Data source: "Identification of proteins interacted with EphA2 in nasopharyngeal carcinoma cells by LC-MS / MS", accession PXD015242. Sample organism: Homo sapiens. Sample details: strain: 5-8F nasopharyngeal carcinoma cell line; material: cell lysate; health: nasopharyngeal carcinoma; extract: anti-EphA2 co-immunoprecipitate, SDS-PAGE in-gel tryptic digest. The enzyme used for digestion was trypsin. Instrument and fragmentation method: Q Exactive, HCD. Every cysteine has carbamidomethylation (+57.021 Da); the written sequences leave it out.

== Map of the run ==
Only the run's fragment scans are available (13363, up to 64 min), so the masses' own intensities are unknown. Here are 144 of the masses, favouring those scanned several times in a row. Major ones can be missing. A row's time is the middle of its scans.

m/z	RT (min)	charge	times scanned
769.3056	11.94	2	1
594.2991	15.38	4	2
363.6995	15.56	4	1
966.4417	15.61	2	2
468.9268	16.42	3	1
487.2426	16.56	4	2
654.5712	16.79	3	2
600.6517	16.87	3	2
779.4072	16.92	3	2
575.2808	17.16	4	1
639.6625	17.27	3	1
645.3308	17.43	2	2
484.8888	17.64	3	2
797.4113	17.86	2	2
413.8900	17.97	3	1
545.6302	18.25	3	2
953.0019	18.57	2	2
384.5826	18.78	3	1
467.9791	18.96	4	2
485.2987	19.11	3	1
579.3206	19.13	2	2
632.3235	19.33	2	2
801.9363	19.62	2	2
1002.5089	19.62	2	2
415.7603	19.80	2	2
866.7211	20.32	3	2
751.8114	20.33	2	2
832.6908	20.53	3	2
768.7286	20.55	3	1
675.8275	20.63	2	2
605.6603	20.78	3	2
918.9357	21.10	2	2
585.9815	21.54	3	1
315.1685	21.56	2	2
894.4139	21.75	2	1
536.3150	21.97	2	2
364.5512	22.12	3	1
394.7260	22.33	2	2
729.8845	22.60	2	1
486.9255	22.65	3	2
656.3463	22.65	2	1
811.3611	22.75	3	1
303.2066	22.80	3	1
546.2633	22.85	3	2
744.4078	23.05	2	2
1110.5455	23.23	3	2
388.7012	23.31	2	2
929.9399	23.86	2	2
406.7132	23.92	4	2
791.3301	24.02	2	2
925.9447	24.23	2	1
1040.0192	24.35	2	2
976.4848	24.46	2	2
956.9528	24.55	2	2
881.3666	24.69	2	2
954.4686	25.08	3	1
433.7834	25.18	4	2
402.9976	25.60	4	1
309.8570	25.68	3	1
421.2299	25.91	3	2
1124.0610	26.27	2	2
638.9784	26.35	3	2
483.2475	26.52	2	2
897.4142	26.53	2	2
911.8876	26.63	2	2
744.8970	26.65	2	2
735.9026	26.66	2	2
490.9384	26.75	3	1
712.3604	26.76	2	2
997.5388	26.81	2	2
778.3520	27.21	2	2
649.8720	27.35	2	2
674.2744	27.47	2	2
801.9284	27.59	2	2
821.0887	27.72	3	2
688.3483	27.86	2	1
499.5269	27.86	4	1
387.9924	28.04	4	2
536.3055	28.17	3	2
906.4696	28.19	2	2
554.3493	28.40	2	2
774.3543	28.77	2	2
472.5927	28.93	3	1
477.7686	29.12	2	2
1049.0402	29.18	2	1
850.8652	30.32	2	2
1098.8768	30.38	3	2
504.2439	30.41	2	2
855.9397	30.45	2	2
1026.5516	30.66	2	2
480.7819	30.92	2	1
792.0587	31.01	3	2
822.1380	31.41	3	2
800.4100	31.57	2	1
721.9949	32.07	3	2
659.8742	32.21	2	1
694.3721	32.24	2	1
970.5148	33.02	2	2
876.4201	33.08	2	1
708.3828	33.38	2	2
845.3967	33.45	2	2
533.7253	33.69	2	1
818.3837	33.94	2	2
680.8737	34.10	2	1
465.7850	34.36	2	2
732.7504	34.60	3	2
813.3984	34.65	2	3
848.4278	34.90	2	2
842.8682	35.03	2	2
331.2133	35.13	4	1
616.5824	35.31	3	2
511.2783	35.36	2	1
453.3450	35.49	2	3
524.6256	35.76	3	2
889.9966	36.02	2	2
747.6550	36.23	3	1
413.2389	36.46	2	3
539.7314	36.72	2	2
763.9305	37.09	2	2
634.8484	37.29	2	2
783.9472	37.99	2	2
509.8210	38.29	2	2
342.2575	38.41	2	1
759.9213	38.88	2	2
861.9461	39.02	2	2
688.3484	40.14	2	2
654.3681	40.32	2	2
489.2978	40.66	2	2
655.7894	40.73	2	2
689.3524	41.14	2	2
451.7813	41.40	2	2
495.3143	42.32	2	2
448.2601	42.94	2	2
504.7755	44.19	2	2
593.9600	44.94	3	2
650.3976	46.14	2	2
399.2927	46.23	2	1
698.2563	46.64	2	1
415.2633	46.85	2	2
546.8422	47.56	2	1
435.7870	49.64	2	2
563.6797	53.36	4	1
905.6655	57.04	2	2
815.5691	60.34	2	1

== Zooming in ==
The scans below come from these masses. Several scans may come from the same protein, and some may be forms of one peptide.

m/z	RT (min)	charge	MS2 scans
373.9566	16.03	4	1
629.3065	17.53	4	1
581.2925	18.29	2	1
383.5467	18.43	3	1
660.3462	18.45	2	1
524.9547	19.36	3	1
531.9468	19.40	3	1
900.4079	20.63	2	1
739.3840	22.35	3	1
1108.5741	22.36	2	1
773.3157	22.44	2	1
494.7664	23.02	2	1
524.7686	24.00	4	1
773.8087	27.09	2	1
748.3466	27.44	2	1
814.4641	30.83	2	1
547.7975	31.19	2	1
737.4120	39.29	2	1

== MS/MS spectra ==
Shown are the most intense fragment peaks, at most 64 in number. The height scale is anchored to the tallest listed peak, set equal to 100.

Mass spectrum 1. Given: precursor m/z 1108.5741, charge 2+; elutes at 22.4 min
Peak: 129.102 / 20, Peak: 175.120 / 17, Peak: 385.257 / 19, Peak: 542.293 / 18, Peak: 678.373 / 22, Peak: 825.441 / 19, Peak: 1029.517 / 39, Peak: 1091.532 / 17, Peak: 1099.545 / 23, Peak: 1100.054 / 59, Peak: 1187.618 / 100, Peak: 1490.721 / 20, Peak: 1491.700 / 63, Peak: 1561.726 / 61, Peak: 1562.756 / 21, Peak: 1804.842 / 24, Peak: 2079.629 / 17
Rank 1: KGNIELASSEPQHFTTTVTR
Certainty: high
What each peak is:
175.120: y1
678.373: y6
825.441: y7
1187.618: y10
1490.721: y13
542.293: b5
1029.517: b10
1099.545: p-H2O++
1100.054: p-NH3++

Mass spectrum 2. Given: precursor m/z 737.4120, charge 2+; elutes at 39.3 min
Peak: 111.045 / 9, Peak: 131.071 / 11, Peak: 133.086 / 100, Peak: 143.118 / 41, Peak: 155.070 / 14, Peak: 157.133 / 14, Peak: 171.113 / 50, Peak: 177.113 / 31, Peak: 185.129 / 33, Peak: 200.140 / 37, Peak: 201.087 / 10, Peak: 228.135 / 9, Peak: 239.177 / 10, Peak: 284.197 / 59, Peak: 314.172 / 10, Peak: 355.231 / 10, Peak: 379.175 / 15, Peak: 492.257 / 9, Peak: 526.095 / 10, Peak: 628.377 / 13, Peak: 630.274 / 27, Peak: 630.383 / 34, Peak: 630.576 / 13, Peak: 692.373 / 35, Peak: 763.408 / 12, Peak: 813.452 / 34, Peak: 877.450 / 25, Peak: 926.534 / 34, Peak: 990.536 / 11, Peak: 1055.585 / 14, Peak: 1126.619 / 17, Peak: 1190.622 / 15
Rank 1: AVLAELNASLLGM[Oxidation]R
Certainty: very high
What each peak is:
379.175: y3
492.257: y4
692.373: y6
763.408: y7
877.450: y8
990.536: y9
1190.622: y11
171.113: b2
284.197: b3
355.231: b4
628.377: y6-CH4SO
813.452: y8-CH4SO
926.534: y9-CH4SO
1055.585: y10-CH4SO
1126.619: y11-CH4SO
143.118: a2
314.172: int LAE

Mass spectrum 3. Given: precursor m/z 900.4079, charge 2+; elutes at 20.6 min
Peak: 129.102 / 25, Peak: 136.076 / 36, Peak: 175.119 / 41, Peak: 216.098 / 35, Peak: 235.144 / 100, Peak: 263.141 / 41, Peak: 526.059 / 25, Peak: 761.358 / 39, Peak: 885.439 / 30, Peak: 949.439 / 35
Rank 1: YVSQNCVTSPM[Oxidation]NIDR
Certainty: high
What each peak is:
175.119: y1
761.358: y6
949.439: y8
263.141: b2
885.439: y8-CH4SO
235.144: a2
216.098: int SQ
136.076: immonium Y

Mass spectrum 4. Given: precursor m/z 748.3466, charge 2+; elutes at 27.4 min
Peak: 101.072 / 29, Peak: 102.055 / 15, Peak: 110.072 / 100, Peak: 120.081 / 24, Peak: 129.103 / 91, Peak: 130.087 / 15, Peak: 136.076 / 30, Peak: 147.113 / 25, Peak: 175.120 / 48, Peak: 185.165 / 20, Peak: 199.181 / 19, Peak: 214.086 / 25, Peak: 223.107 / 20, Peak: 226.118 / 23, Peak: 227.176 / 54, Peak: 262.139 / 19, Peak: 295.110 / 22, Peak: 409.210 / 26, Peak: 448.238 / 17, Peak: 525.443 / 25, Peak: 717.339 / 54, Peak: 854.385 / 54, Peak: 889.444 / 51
Rank 1: FM[Oxidation]LYAHGPDLCR
Certainty: high
What each peak is:
175.120: y1
448.238: y3
717.339: y6
854.385: y7
295.110: b2
110.072: immonium H
120.081: immonium F
136.076: immonium Y

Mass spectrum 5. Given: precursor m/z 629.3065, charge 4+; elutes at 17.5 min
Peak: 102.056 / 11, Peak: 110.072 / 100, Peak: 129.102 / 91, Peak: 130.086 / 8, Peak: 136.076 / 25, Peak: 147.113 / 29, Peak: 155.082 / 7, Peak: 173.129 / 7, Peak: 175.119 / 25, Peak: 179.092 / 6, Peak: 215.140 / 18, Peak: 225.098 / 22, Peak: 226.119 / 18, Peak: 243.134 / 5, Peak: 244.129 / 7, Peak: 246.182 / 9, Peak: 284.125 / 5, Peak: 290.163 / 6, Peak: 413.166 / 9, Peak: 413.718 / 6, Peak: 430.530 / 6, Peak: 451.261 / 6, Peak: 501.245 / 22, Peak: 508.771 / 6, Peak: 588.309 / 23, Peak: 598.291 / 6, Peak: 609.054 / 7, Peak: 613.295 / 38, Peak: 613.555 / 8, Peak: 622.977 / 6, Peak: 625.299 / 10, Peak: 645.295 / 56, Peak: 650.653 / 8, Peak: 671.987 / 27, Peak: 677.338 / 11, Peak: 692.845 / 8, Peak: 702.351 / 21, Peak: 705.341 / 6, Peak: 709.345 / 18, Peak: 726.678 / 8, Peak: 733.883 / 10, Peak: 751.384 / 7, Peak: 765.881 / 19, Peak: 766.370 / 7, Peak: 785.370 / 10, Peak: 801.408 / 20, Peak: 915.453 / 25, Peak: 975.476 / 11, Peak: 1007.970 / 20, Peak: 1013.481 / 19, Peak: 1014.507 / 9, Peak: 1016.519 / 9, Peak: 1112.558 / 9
Rank 1: HSIYPGEEAIKPCRPM[Oxidation]TNNAGR
Certainty: high
What each peak is:
175.119: y1
645.295: y11++
430.530: y11+++
709.345: y12++
765.881: y13++
801.408: y14++
671.987: y18+++
225.098: b2
501.245: b4
598.291: b5
1014.507: y9-H2O
613.295: y11-CH4SO++
677.338: y12-CH4SO++
733.883: y13-CH4SO++
155.082: int PG
284.125: int PGE
413.166: int PGEE
102.056: immonium E
110.072: immonium H
136.076: immonium Y

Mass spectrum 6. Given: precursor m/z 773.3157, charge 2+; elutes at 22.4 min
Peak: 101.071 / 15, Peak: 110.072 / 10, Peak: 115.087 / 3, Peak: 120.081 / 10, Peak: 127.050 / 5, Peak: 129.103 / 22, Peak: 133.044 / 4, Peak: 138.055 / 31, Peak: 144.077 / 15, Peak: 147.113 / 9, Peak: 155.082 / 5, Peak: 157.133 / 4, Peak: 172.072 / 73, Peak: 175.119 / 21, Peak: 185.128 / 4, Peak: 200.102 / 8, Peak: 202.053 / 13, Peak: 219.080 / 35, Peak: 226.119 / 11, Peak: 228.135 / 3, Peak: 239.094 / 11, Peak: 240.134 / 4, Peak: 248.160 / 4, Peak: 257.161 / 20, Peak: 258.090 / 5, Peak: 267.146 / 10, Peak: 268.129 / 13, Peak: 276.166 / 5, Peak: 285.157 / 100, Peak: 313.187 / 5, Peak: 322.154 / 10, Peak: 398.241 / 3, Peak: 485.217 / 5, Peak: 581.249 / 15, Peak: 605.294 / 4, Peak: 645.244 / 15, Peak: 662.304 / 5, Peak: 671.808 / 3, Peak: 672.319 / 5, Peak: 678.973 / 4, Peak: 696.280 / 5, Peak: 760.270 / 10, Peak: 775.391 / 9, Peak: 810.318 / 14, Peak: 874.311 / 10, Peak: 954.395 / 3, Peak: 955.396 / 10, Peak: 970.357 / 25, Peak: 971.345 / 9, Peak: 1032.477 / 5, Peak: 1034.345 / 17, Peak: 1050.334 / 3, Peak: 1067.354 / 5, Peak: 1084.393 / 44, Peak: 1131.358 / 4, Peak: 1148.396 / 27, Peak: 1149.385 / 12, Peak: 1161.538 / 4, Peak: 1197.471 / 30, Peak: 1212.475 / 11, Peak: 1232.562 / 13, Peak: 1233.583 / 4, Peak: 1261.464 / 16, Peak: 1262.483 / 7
Rank 1: NGLLNCNDCYM[Oxidation]R
Certainty: very high
What each peak is:
175.119: y1
322.154: y2
485.217: y3
645.244: y4
760.270: y5
874.311: y6
1034.345: y7
1148.396: y8
1261.464: y9
172.072: b2
285.157: b3
398.241: b4
672.319: b6
581.249: y4-CH4SO
696.280: y5-CH4SO
810.318: y6-CH4SO
970.357: y7-CH4SO
1084.393: y8-CH4SO
1131.358: y8-NH3
1197.471: y9-CH4SO
267.146: b3-H2O
268.129: b3-NH3
144.077: a2
257.161: a3
228.135: int LN
133.044: immonium C(cam)

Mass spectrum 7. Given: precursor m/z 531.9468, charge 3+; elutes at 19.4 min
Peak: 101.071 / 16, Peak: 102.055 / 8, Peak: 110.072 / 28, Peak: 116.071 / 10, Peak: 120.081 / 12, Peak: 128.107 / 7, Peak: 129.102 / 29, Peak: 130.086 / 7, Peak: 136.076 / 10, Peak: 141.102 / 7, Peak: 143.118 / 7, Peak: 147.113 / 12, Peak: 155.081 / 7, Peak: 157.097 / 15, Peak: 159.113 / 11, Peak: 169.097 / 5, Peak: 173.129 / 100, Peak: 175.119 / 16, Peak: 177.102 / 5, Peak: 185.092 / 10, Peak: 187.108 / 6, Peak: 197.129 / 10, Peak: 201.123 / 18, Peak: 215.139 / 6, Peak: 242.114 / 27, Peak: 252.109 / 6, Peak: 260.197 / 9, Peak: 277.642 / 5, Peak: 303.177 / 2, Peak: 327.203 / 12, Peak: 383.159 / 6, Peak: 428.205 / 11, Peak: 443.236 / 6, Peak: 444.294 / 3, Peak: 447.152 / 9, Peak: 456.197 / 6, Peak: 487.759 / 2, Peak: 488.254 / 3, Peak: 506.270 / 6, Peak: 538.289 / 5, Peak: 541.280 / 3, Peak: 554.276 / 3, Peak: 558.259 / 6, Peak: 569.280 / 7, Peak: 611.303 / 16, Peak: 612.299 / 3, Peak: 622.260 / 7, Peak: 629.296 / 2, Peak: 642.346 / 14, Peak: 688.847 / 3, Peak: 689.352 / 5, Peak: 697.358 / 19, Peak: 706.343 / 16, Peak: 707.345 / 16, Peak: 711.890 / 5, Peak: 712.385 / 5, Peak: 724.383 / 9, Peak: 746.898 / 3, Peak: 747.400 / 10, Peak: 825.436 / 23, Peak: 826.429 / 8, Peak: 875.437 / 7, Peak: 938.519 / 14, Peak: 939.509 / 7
Rank 1: TVGFNHLTLGHNQR
Certainty: very high
What each peak is:
175.119: y1
303.177: y2
554.276: y4
277.642: y4++
611.303: y5
724.383: y6
825.436: y7
938.519: y8
538.289: y9++
697.358: y12++
746.898: y13++
201.123: b2
707.345: y6-NH3
688.847: y12-NH3++
173.129: a2
129.102: int VG-CO
157.097: int VG
197.129: int LT-H2O
215.139: int LT
252.109: int NH
456.197: int GFNH
101.071: immonium Q
110.072: immonium H
120.081: immonium F

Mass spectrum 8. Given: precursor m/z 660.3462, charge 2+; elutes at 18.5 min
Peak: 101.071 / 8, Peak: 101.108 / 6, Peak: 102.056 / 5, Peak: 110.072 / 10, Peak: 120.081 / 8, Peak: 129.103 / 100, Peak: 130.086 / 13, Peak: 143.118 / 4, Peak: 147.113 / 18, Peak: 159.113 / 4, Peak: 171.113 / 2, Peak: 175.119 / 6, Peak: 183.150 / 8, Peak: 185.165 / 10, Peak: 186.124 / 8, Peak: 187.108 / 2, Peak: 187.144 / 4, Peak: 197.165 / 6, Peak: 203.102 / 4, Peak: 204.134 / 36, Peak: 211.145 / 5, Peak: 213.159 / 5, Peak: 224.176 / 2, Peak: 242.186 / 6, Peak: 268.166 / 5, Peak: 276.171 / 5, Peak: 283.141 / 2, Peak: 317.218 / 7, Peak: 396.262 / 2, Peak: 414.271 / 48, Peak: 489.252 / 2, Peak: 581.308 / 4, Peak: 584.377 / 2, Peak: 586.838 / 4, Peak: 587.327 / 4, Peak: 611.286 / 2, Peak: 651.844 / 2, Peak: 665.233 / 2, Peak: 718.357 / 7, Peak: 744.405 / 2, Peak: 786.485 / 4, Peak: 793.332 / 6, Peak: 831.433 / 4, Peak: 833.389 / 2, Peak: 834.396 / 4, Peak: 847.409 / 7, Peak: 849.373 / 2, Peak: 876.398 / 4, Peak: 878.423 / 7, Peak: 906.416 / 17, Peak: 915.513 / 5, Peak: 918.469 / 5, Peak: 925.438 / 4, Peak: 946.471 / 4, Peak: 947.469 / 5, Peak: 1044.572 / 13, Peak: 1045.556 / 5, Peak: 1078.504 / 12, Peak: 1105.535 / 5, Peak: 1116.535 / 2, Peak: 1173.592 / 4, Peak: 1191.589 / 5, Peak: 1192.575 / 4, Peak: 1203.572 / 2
Rank 1: KLCSSCGLPLGK
Certainty: very high
What each peak is:
147.113: y1
204.134: y2
317.218: y3
414.271: y4
584.377: y6
744.405: y7
831.433: y8
918.469: y9
1078.504: y10
1191.589: y11
242.186: b2
489.252: b4
793.332: b7
906.416: b8
1173.592: b11
129.103: y1-H2O
130.086: y1-NH3
186.124: y2-H2O
187.108: y2-NH3
396.262: y4-H2O
224.176: b2-H2O
101.108: a1
878.423: a8
268.166: int GLP

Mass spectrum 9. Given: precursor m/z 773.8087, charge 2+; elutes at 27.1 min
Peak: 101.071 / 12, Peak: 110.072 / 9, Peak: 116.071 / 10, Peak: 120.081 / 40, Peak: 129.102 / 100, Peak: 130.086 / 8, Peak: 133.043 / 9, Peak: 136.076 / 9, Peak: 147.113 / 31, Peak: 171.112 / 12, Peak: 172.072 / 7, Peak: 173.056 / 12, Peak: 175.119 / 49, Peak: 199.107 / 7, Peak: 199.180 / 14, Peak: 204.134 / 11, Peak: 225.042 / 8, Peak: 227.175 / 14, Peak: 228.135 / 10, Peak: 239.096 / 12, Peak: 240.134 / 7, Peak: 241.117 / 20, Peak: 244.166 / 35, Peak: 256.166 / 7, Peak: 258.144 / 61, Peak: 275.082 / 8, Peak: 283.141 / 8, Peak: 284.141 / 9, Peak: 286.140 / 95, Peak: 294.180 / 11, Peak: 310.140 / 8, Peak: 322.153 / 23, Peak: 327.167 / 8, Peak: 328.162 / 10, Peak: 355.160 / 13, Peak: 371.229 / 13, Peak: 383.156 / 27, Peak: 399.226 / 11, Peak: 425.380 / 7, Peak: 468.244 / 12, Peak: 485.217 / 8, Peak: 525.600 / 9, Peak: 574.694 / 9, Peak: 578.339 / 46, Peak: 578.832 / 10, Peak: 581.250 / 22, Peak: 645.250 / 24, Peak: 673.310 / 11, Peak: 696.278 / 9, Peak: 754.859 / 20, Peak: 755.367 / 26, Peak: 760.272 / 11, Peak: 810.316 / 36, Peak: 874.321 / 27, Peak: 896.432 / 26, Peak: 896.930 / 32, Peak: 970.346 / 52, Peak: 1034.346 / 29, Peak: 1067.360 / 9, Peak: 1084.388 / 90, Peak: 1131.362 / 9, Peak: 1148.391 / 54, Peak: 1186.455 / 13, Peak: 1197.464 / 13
Against scan 6, the neutral mass is about 0.99 Da heavier. Shared peaks include that scan's y1, y2, y3, y4, y5, y6, y7 and y8. Shifted by that mass: that scan's b2 to 173.056, b3 to 286.140, b4 to 399.226.
Rank 1: N[Deamidated]GLLNCNDCYM[Oxidation]R
Certainty: very high
What each peak is:
175.119: y1
322.153: y2
485.217: y3
645.250: y4
760.272: y5
874.321: y6
1034.346: y7
1148.391: y8
574.694: y8++
173.056: b2
286.140: b3
399.226: b4
581.250: y4-CH4SO
696.278: y5-CH4SO
810.316: y6-CH4SO
970.346: y7-CH4SO
1084.388: y8-CH4SO
1131.362: y8-NH3
258.144: a3
371.229: a4
133.043: immonium C(cam)
136.076: immonium Y

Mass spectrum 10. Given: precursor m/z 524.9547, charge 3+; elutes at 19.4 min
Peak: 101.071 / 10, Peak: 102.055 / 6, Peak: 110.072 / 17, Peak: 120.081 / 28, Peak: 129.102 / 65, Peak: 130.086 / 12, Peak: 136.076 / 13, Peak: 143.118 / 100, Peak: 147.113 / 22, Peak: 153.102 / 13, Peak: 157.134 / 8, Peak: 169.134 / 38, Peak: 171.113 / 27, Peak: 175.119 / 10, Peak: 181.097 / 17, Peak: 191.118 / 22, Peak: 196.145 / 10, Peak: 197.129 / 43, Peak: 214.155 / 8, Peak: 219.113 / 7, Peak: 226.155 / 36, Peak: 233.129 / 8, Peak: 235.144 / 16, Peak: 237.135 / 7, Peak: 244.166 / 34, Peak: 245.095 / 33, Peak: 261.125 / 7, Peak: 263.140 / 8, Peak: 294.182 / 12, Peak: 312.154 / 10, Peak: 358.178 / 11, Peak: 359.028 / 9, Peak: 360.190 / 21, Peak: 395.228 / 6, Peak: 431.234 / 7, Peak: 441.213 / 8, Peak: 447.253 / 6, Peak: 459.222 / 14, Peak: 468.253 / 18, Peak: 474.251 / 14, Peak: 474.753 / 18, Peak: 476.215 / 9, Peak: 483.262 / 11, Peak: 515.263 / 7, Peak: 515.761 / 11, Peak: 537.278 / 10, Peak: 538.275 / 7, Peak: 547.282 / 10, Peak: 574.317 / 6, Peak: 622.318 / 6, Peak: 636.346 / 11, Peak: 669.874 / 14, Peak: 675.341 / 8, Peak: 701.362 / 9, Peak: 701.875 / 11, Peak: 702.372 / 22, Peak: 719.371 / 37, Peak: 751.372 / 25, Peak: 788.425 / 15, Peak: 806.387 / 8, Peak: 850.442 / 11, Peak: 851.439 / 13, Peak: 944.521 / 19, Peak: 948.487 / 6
Rank 1: AVPM[Oxidation]LTPKPYSQPK
Certainty: high
What each peak is:
147.113: y1
244.166: y2
622.318: y5
719.371: y6
360.190: y6++
944.521: y8
701.875: y12++
468.253: y12+++
171.113: b2
129.102: y1-H2O
130.086: y1-NH3
226.155: y2-H2O
701.362: y6-H2O
669.874: y12-CH4SO++
153.102: b2-H2O
143.118: a2
358.178: int PM[Oxidation]L
476.215: int PYSQ
101.071: immonium Q
136.076: immonium Y

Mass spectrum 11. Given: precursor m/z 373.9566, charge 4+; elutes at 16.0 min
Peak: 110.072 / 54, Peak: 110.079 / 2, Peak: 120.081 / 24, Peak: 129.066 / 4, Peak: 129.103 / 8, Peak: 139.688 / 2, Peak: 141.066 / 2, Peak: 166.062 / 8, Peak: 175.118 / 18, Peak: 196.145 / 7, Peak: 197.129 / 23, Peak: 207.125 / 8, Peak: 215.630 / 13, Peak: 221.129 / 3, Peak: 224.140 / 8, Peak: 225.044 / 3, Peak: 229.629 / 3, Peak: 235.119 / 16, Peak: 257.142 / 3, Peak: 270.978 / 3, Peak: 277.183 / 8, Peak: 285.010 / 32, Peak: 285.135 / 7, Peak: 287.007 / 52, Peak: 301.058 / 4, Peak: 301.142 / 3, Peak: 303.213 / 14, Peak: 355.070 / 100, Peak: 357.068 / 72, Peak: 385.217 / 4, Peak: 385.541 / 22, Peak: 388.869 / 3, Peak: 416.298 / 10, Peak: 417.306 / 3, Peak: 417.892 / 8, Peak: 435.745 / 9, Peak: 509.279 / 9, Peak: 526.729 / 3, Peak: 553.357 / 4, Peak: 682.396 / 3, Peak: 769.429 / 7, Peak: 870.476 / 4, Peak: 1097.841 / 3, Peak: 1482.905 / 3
Rank 1: QLPHFTSEHIKR
Certainty: very high
What each peak is:
175.118: y1
303.213: y2
416.298: y3
553.357: y4
277.183: y4++
682.396: y5
769.429: y6
385.217: y6++
870.476: y7
435.745: y7++
509.279: y8++
385.541: y9+++
417.892: y10+++
224.140: b2-H2O
229.629: b4-H2O++
110.072: immonium H
120.081: immonium F

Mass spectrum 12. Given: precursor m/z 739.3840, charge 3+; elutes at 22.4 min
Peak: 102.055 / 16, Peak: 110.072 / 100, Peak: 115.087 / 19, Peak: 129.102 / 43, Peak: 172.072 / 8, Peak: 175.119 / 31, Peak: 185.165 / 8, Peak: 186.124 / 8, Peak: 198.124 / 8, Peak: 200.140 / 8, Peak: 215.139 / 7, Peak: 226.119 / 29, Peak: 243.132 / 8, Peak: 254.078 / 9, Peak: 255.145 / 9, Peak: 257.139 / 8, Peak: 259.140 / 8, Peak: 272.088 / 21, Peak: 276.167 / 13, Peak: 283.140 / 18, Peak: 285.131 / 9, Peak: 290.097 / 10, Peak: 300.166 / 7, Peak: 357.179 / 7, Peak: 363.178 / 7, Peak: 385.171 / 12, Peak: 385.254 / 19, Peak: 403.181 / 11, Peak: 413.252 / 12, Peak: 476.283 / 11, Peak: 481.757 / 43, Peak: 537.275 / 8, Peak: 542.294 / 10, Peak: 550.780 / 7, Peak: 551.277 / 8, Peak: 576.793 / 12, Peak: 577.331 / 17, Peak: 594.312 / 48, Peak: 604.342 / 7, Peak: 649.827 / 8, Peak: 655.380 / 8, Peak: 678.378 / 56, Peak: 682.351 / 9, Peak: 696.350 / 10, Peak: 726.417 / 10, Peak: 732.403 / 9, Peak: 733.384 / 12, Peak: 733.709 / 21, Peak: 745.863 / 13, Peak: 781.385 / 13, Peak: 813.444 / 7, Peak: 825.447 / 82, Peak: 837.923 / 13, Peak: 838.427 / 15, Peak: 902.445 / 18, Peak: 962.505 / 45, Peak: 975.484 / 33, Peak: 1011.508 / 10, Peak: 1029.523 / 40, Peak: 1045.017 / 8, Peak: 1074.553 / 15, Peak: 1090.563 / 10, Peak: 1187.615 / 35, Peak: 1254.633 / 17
The same neutral mass as scan 1, in a different charge state and at about the same time. Shared peaks include scan 1's b5, b10, y1, y6, y7 and y10.
Rank 1: KGNIELASSEPQHFTTTVTR
Certainty: very high
What each peak is:
175.119: y1
276.167: y2
476.283: y4
577.331: y5
678.378: y6
825.447: y7
962.505: y8
481.757: y8++
1090.563: y9
1187.615: y10
594.312: y10++
745.863: y13++
781.385: y14++
837.923: y15++
902.445: y16++
186.124: b2
300.166: b3
413.252: b4
542.294: b5
655.380: b6
726.417: b7
813.444: b8
1029.523: b10
1254.633: b12
696.350: b13++
259.140: y2-NH3
537.275: y9-NH3++
649.827: y11-H2O++
283.140: b3-NH3
198.124: b4-H2O++
1011.508: b10-H2O
385.254: a4
733.384: p-H2O+++
733.709: p-NH3+++
172.072: int GN
215.139: int IE-CO
226.119: int PQ
243.132: int IE
357.179: int NIE
363.178: int PQH
102.055: immonium E
110.072: immonium H
838.427: y15++ M+1
Likely also present: DSSLVNEQSQITR, charge 2, m/z 738.87; its peaks: b3 290.097, b4 403.181, y5 604.342, y6 732.403, y8 975.484, y9 1074.553

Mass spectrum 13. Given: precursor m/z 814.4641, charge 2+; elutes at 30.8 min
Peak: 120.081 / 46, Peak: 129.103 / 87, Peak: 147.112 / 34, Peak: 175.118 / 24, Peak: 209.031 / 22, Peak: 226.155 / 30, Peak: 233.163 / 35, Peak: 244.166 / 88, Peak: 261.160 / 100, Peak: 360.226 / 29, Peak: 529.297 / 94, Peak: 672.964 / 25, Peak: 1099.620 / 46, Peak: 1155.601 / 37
Rank 1: IFVLNQLRDPTSPK
Certainty: high
What each peak is:
147.112: y1
244.166: y2
529.297: y5
1155.601: y10
261.160: b2
360.226: b3
1099.620: b9
129.103: y1-H2O
226.155: y2-H2O
233.163: a2
120.081: immonium F

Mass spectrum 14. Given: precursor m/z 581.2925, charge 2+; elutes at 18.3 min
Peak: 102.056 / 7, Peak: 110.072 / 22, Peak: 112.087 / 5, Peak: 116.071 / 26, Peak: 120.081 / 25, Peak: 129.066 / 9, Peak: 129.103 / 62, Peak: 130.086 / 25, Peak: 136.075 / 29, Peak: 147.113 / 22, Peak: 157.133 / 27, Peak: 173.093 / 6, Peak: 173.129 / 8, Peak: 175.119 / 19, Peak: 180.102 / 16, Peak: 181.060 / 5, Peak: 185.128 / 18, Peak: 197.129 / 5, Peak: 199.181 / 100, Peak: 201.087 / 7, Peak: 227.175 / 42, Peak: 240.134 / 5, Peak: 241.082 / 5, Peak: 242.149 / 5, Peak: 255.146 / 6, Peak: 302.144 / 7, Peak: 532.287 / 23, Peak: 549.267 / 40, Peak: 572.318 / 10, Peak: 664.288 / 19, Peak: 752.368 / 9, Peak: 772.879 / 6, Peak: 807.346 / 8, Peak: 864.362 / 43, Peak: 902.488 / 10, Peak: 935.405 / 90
Rank 1: LLAGE[Methyl]DGTSER
Certainty: high
What each peak is:
175.119: y1
549.267: y5
664.288: y6
807.346: y7
864.362: y8
935.405: y9
227.175: b2
199.181: a2
129.066: int AG
157.133: int LA-CO
173.093: int GE[Methyl]-CO
185.128: int LA
201.087: int GE[Methyl]
242.149: int LAG
102.056: immonium E
112.087: immonium R-NH3

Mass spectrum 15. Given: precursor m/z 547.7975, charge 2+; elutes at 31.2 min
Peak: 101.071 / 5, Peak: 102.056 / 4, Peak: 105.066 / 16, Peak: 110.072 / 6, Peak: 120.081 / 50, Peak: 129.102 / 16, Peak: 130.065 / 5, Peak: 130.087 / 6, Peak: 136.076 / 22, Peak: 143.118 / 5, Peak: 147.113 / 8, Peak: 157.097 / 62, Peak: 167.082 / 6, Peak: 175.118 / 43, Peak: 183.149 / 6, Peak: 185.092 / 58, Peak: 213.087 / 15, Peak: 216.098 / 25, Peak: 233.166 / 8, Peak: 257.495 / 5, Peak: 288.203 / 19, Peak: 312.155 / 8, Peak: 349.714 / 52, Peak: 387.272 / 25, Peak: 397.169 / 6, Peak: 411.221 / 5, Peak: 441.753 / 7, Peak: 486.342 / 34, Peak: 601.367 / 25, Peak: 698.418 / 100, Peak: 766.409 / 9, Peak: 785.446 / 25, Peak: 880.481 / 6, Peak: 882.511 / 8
Rank 1: [Gln->pyro-Glu]-QTPSPDVVLR
Certainty: very high
What each peak is:
175.118: y1
288.203: y2
387.272: y3
486.342: y4
601.367: y5
698.418: y6
349.714: y6++
785.446: y7
882.511: y8
441.753: y8++
213.087: b2
397.169: b4
185.092: a2
312.155: int PDV
411.221: int PDVV
101.071: immonium Q

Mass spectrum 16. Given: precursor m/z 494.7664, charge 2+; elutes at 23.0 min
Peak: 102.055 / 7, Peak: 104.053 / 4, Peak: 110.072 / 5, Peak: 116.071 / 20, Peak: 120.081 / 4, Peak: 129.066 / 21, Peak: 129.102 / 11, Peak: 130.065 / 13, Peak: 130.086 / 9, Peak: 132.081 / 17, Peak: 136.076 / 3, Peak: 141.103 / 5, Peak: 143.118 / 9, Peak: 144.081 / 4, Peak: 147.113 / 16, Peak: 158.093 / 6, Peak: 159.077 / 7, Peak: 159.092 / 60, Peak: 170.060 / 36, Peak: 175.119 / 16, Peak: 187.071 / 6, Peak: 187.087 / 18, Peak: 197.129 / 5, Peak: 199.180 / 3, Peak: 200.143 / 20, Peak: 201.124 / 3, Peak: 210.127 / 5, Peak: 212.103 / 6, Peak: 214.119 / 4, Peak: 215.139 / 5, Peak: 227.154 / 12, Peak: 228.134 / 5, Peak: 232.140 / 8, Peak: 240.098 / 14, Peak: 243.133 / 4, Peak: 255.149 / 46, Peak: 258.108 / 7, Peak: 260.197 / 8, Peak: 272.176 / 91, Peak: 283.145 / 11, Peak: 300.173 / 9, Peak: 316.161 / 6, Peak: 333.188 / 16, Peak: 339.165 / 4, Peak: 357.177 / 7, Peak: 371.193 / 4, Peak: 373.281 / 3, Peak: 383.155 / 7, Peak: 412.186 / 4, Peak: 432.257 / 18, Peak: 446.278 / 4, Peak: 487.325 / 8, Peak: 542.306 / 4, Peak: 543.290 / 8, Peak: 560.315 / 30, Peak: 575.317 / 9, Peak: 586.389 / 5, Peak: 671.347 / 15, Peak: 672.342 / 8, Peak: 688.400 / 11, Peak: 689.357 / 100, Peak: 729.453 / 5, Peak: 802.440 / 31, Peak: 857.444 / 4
Rank 1: WIEQVTGR
Certainty: very high
What each peak is:
175.119: y1
232.140: y2
333.188: y3
432.257: y4
560.315: y5
689.357: y6
802.440: y7
300.173: b2
158.093: y1-NH3
316.161: y3-NH3
542.306: y5-H2O
543.290: y5-NH3
671.347: y6-H2O
272.176: a2
159.077: int TG
201.124: int VT
215.139: int IE-CO
228.134: int QV
240.098: int EQ-H2O
243.133: int IE
258.108: int EQ
339.165: int EQV-H2O
357.177: int EQV
371.193: int IEQ
102.055: immonium E
159.092: immonium W

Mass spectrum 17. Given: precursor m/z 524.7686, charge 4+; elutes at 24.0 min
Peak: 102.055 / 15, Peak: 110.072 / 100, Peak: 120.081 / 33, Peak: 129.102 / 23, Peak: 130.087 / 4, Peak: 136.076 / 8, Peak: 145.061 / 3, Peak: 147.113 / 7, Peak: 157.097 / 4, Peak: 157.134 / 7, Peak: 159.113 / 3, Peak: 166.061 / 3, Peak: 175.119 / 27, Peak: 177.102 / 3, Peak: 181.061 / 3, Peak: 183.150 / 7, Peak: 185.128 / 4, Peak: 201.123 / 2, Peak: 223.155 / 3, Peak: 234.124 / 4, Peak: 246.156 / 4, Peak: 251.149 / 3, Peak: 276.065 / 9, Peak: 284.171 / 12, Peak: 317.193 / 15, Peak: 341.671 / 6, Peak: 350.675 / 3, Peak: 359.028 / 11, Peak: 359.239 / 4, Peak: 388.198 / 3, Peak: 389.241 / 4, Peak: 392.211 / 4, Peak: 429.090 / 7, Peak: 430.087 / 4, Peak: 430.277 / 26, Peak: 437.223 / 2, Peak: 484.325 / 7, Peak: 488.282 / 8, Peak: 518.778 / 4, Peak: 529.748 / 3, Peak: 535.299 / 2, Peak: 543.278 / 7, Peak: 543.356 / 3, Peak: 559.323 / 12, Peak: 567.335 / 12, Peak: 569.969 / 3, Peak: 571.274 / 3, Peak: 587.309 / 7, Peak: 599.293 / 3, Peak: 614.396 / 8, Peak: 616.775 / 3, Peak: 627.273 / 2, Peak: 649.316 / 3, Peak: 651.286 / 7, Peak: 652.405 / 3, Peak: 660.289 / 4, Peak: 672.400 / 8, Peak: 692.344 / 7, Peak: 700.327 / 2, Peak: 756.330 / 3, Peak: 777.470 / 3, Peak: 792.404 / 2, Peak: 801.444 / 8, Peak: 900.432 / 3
Rank 1: CDLHAVNIHGDSPLHIAAR
Certainty: very high
What each peak is:
175.119: y1
246.156: y2
317.193: y3
430.277: y4
567.335: y5
284.171: y5++
777.470: y7
389.241: y7++
518.778: y10++
587.309: y11++
569.969: y16+++
276.065: b2
616.775: b11++
660.289: b12++
651.286: b12-H2O++
157.134: int IA-CO
185.128: int IA
223.155: int LH-CO
251.149: int LH
110.072: immonium H

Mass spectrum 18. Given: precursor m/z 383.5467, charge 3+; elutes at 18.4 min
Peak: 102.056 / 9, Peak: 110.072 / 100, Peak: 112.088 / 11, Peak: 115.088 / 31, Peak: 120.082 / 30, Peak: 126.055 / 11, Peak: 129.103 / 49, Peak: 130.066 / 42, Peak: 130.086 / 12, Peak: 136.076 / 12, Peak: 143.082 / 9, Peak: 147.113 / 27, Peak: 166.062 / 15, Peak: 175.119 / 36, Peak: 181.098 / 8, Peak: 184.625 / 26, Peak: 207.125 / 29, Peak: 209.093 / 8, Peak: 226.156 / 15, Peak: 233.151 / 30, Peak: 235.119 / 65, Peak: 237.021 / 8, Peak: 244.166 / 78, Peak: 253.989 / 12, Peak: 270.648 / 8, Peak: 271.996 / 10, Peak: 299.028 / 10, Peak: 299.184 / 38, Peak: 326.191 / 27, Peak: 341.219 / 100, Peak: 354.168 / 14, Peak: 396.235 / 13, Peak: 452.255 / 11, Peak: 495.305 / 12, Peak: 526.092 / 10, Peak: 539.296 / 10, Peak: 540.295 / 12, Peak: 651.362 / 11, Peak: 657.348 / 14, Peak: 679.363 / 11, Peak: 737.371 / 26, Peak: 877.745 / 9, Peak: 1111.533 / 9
Rank 1: AARPPWEPPK
Certainty: very high
What each peak is:
147.113: y1
244.166: y2
341.219: y3
539.296: y9++
143.082: b2
299.184: b3
396.235: b4
679.363: b6
129.103: y1-H2O
130.086: y1-NH3
226.156: y2-H2O
452.255: y4-H2O
115.088: a2
102.056: immonium E
112.088: immonium R-NH3

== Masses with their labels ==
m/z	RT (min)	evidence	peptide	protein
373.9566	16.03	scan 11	QLPHFTSEHIKR	SNRNP200
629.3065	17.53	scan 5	HSIYPGEEAIKPCRPM[Oxidation]TNNAGR	DROSHA
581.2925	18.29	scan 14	LLAGE[Methyl]DGTSER	LIMCH1
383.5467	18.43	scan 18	AARPPWEPPK	DROSHA
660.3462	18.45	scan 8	KLCSSCGLPLGK	LIMCH1
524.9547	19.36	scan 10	AVPM[Oxidation]LTPKPYSQPK	LIMCH1
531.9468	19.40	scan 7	TVGFNHLTLGHNQR	DROSHA
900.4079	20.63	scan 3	YVSQNCVTSPM[Oxidation]NIDR	EHMT1
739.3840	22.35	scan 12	KGNIELASSEPQHFTTTVTR	LIMCH1
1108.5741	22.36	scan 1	KGNIELASSEPQHFTTTVTR	LIMCH1
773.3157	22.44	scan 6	NGLLNCNDCYM[Oxidation]R	LIMCH1
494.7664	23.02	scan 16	WIEQVTGR	LIMCH1
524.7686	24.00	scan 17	CDLHAVNIHGDSPLHIAAR	EHMT1
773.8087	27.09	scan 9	N[Deamidated]GLLNCNDCYM[Oxidation]R	LIMCH1
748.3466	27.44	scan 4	FM[Oxidation]LYAHGPDLCR	DROSHA
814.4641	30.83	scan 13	IFVLNQLRDPTSPK	EIF2AK4
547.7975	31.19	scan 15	[Gln->pyro-Glu]-QTPSPDVVLR	LIMCH1
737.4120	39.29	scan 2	AVLAELNASLLGM[Oxidation]R	NEMF

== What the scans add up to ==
- Scans 1, 6, 8, 9, 10, 12, 14, 15 and 16: 7 peptides of LIM and calponin homology domains-containing protein 1 (LIMCH1, Q9UPQ0). These scans cover residues 30-37, 214-223, 395-405, 532-545, 649-668, 1011-1022 and 1062-1073 of its 1083 residues.
- Scans 3 and 17: 2 peptides of Histone-lysine N-methyltransferase EHMT1 (EHMT1, Q9H9B1). These scans cover residues 930-948 and 1040-1054 of its 1298 residues.
- Scans 4, 5, 7 and 18: 4 peptides of Ribonuclease 3 (DROSHA, Q9NRR4). These scans cover residues 461-470, 549-570, 1021-1032 and 1132-1145 of its 1374 residues.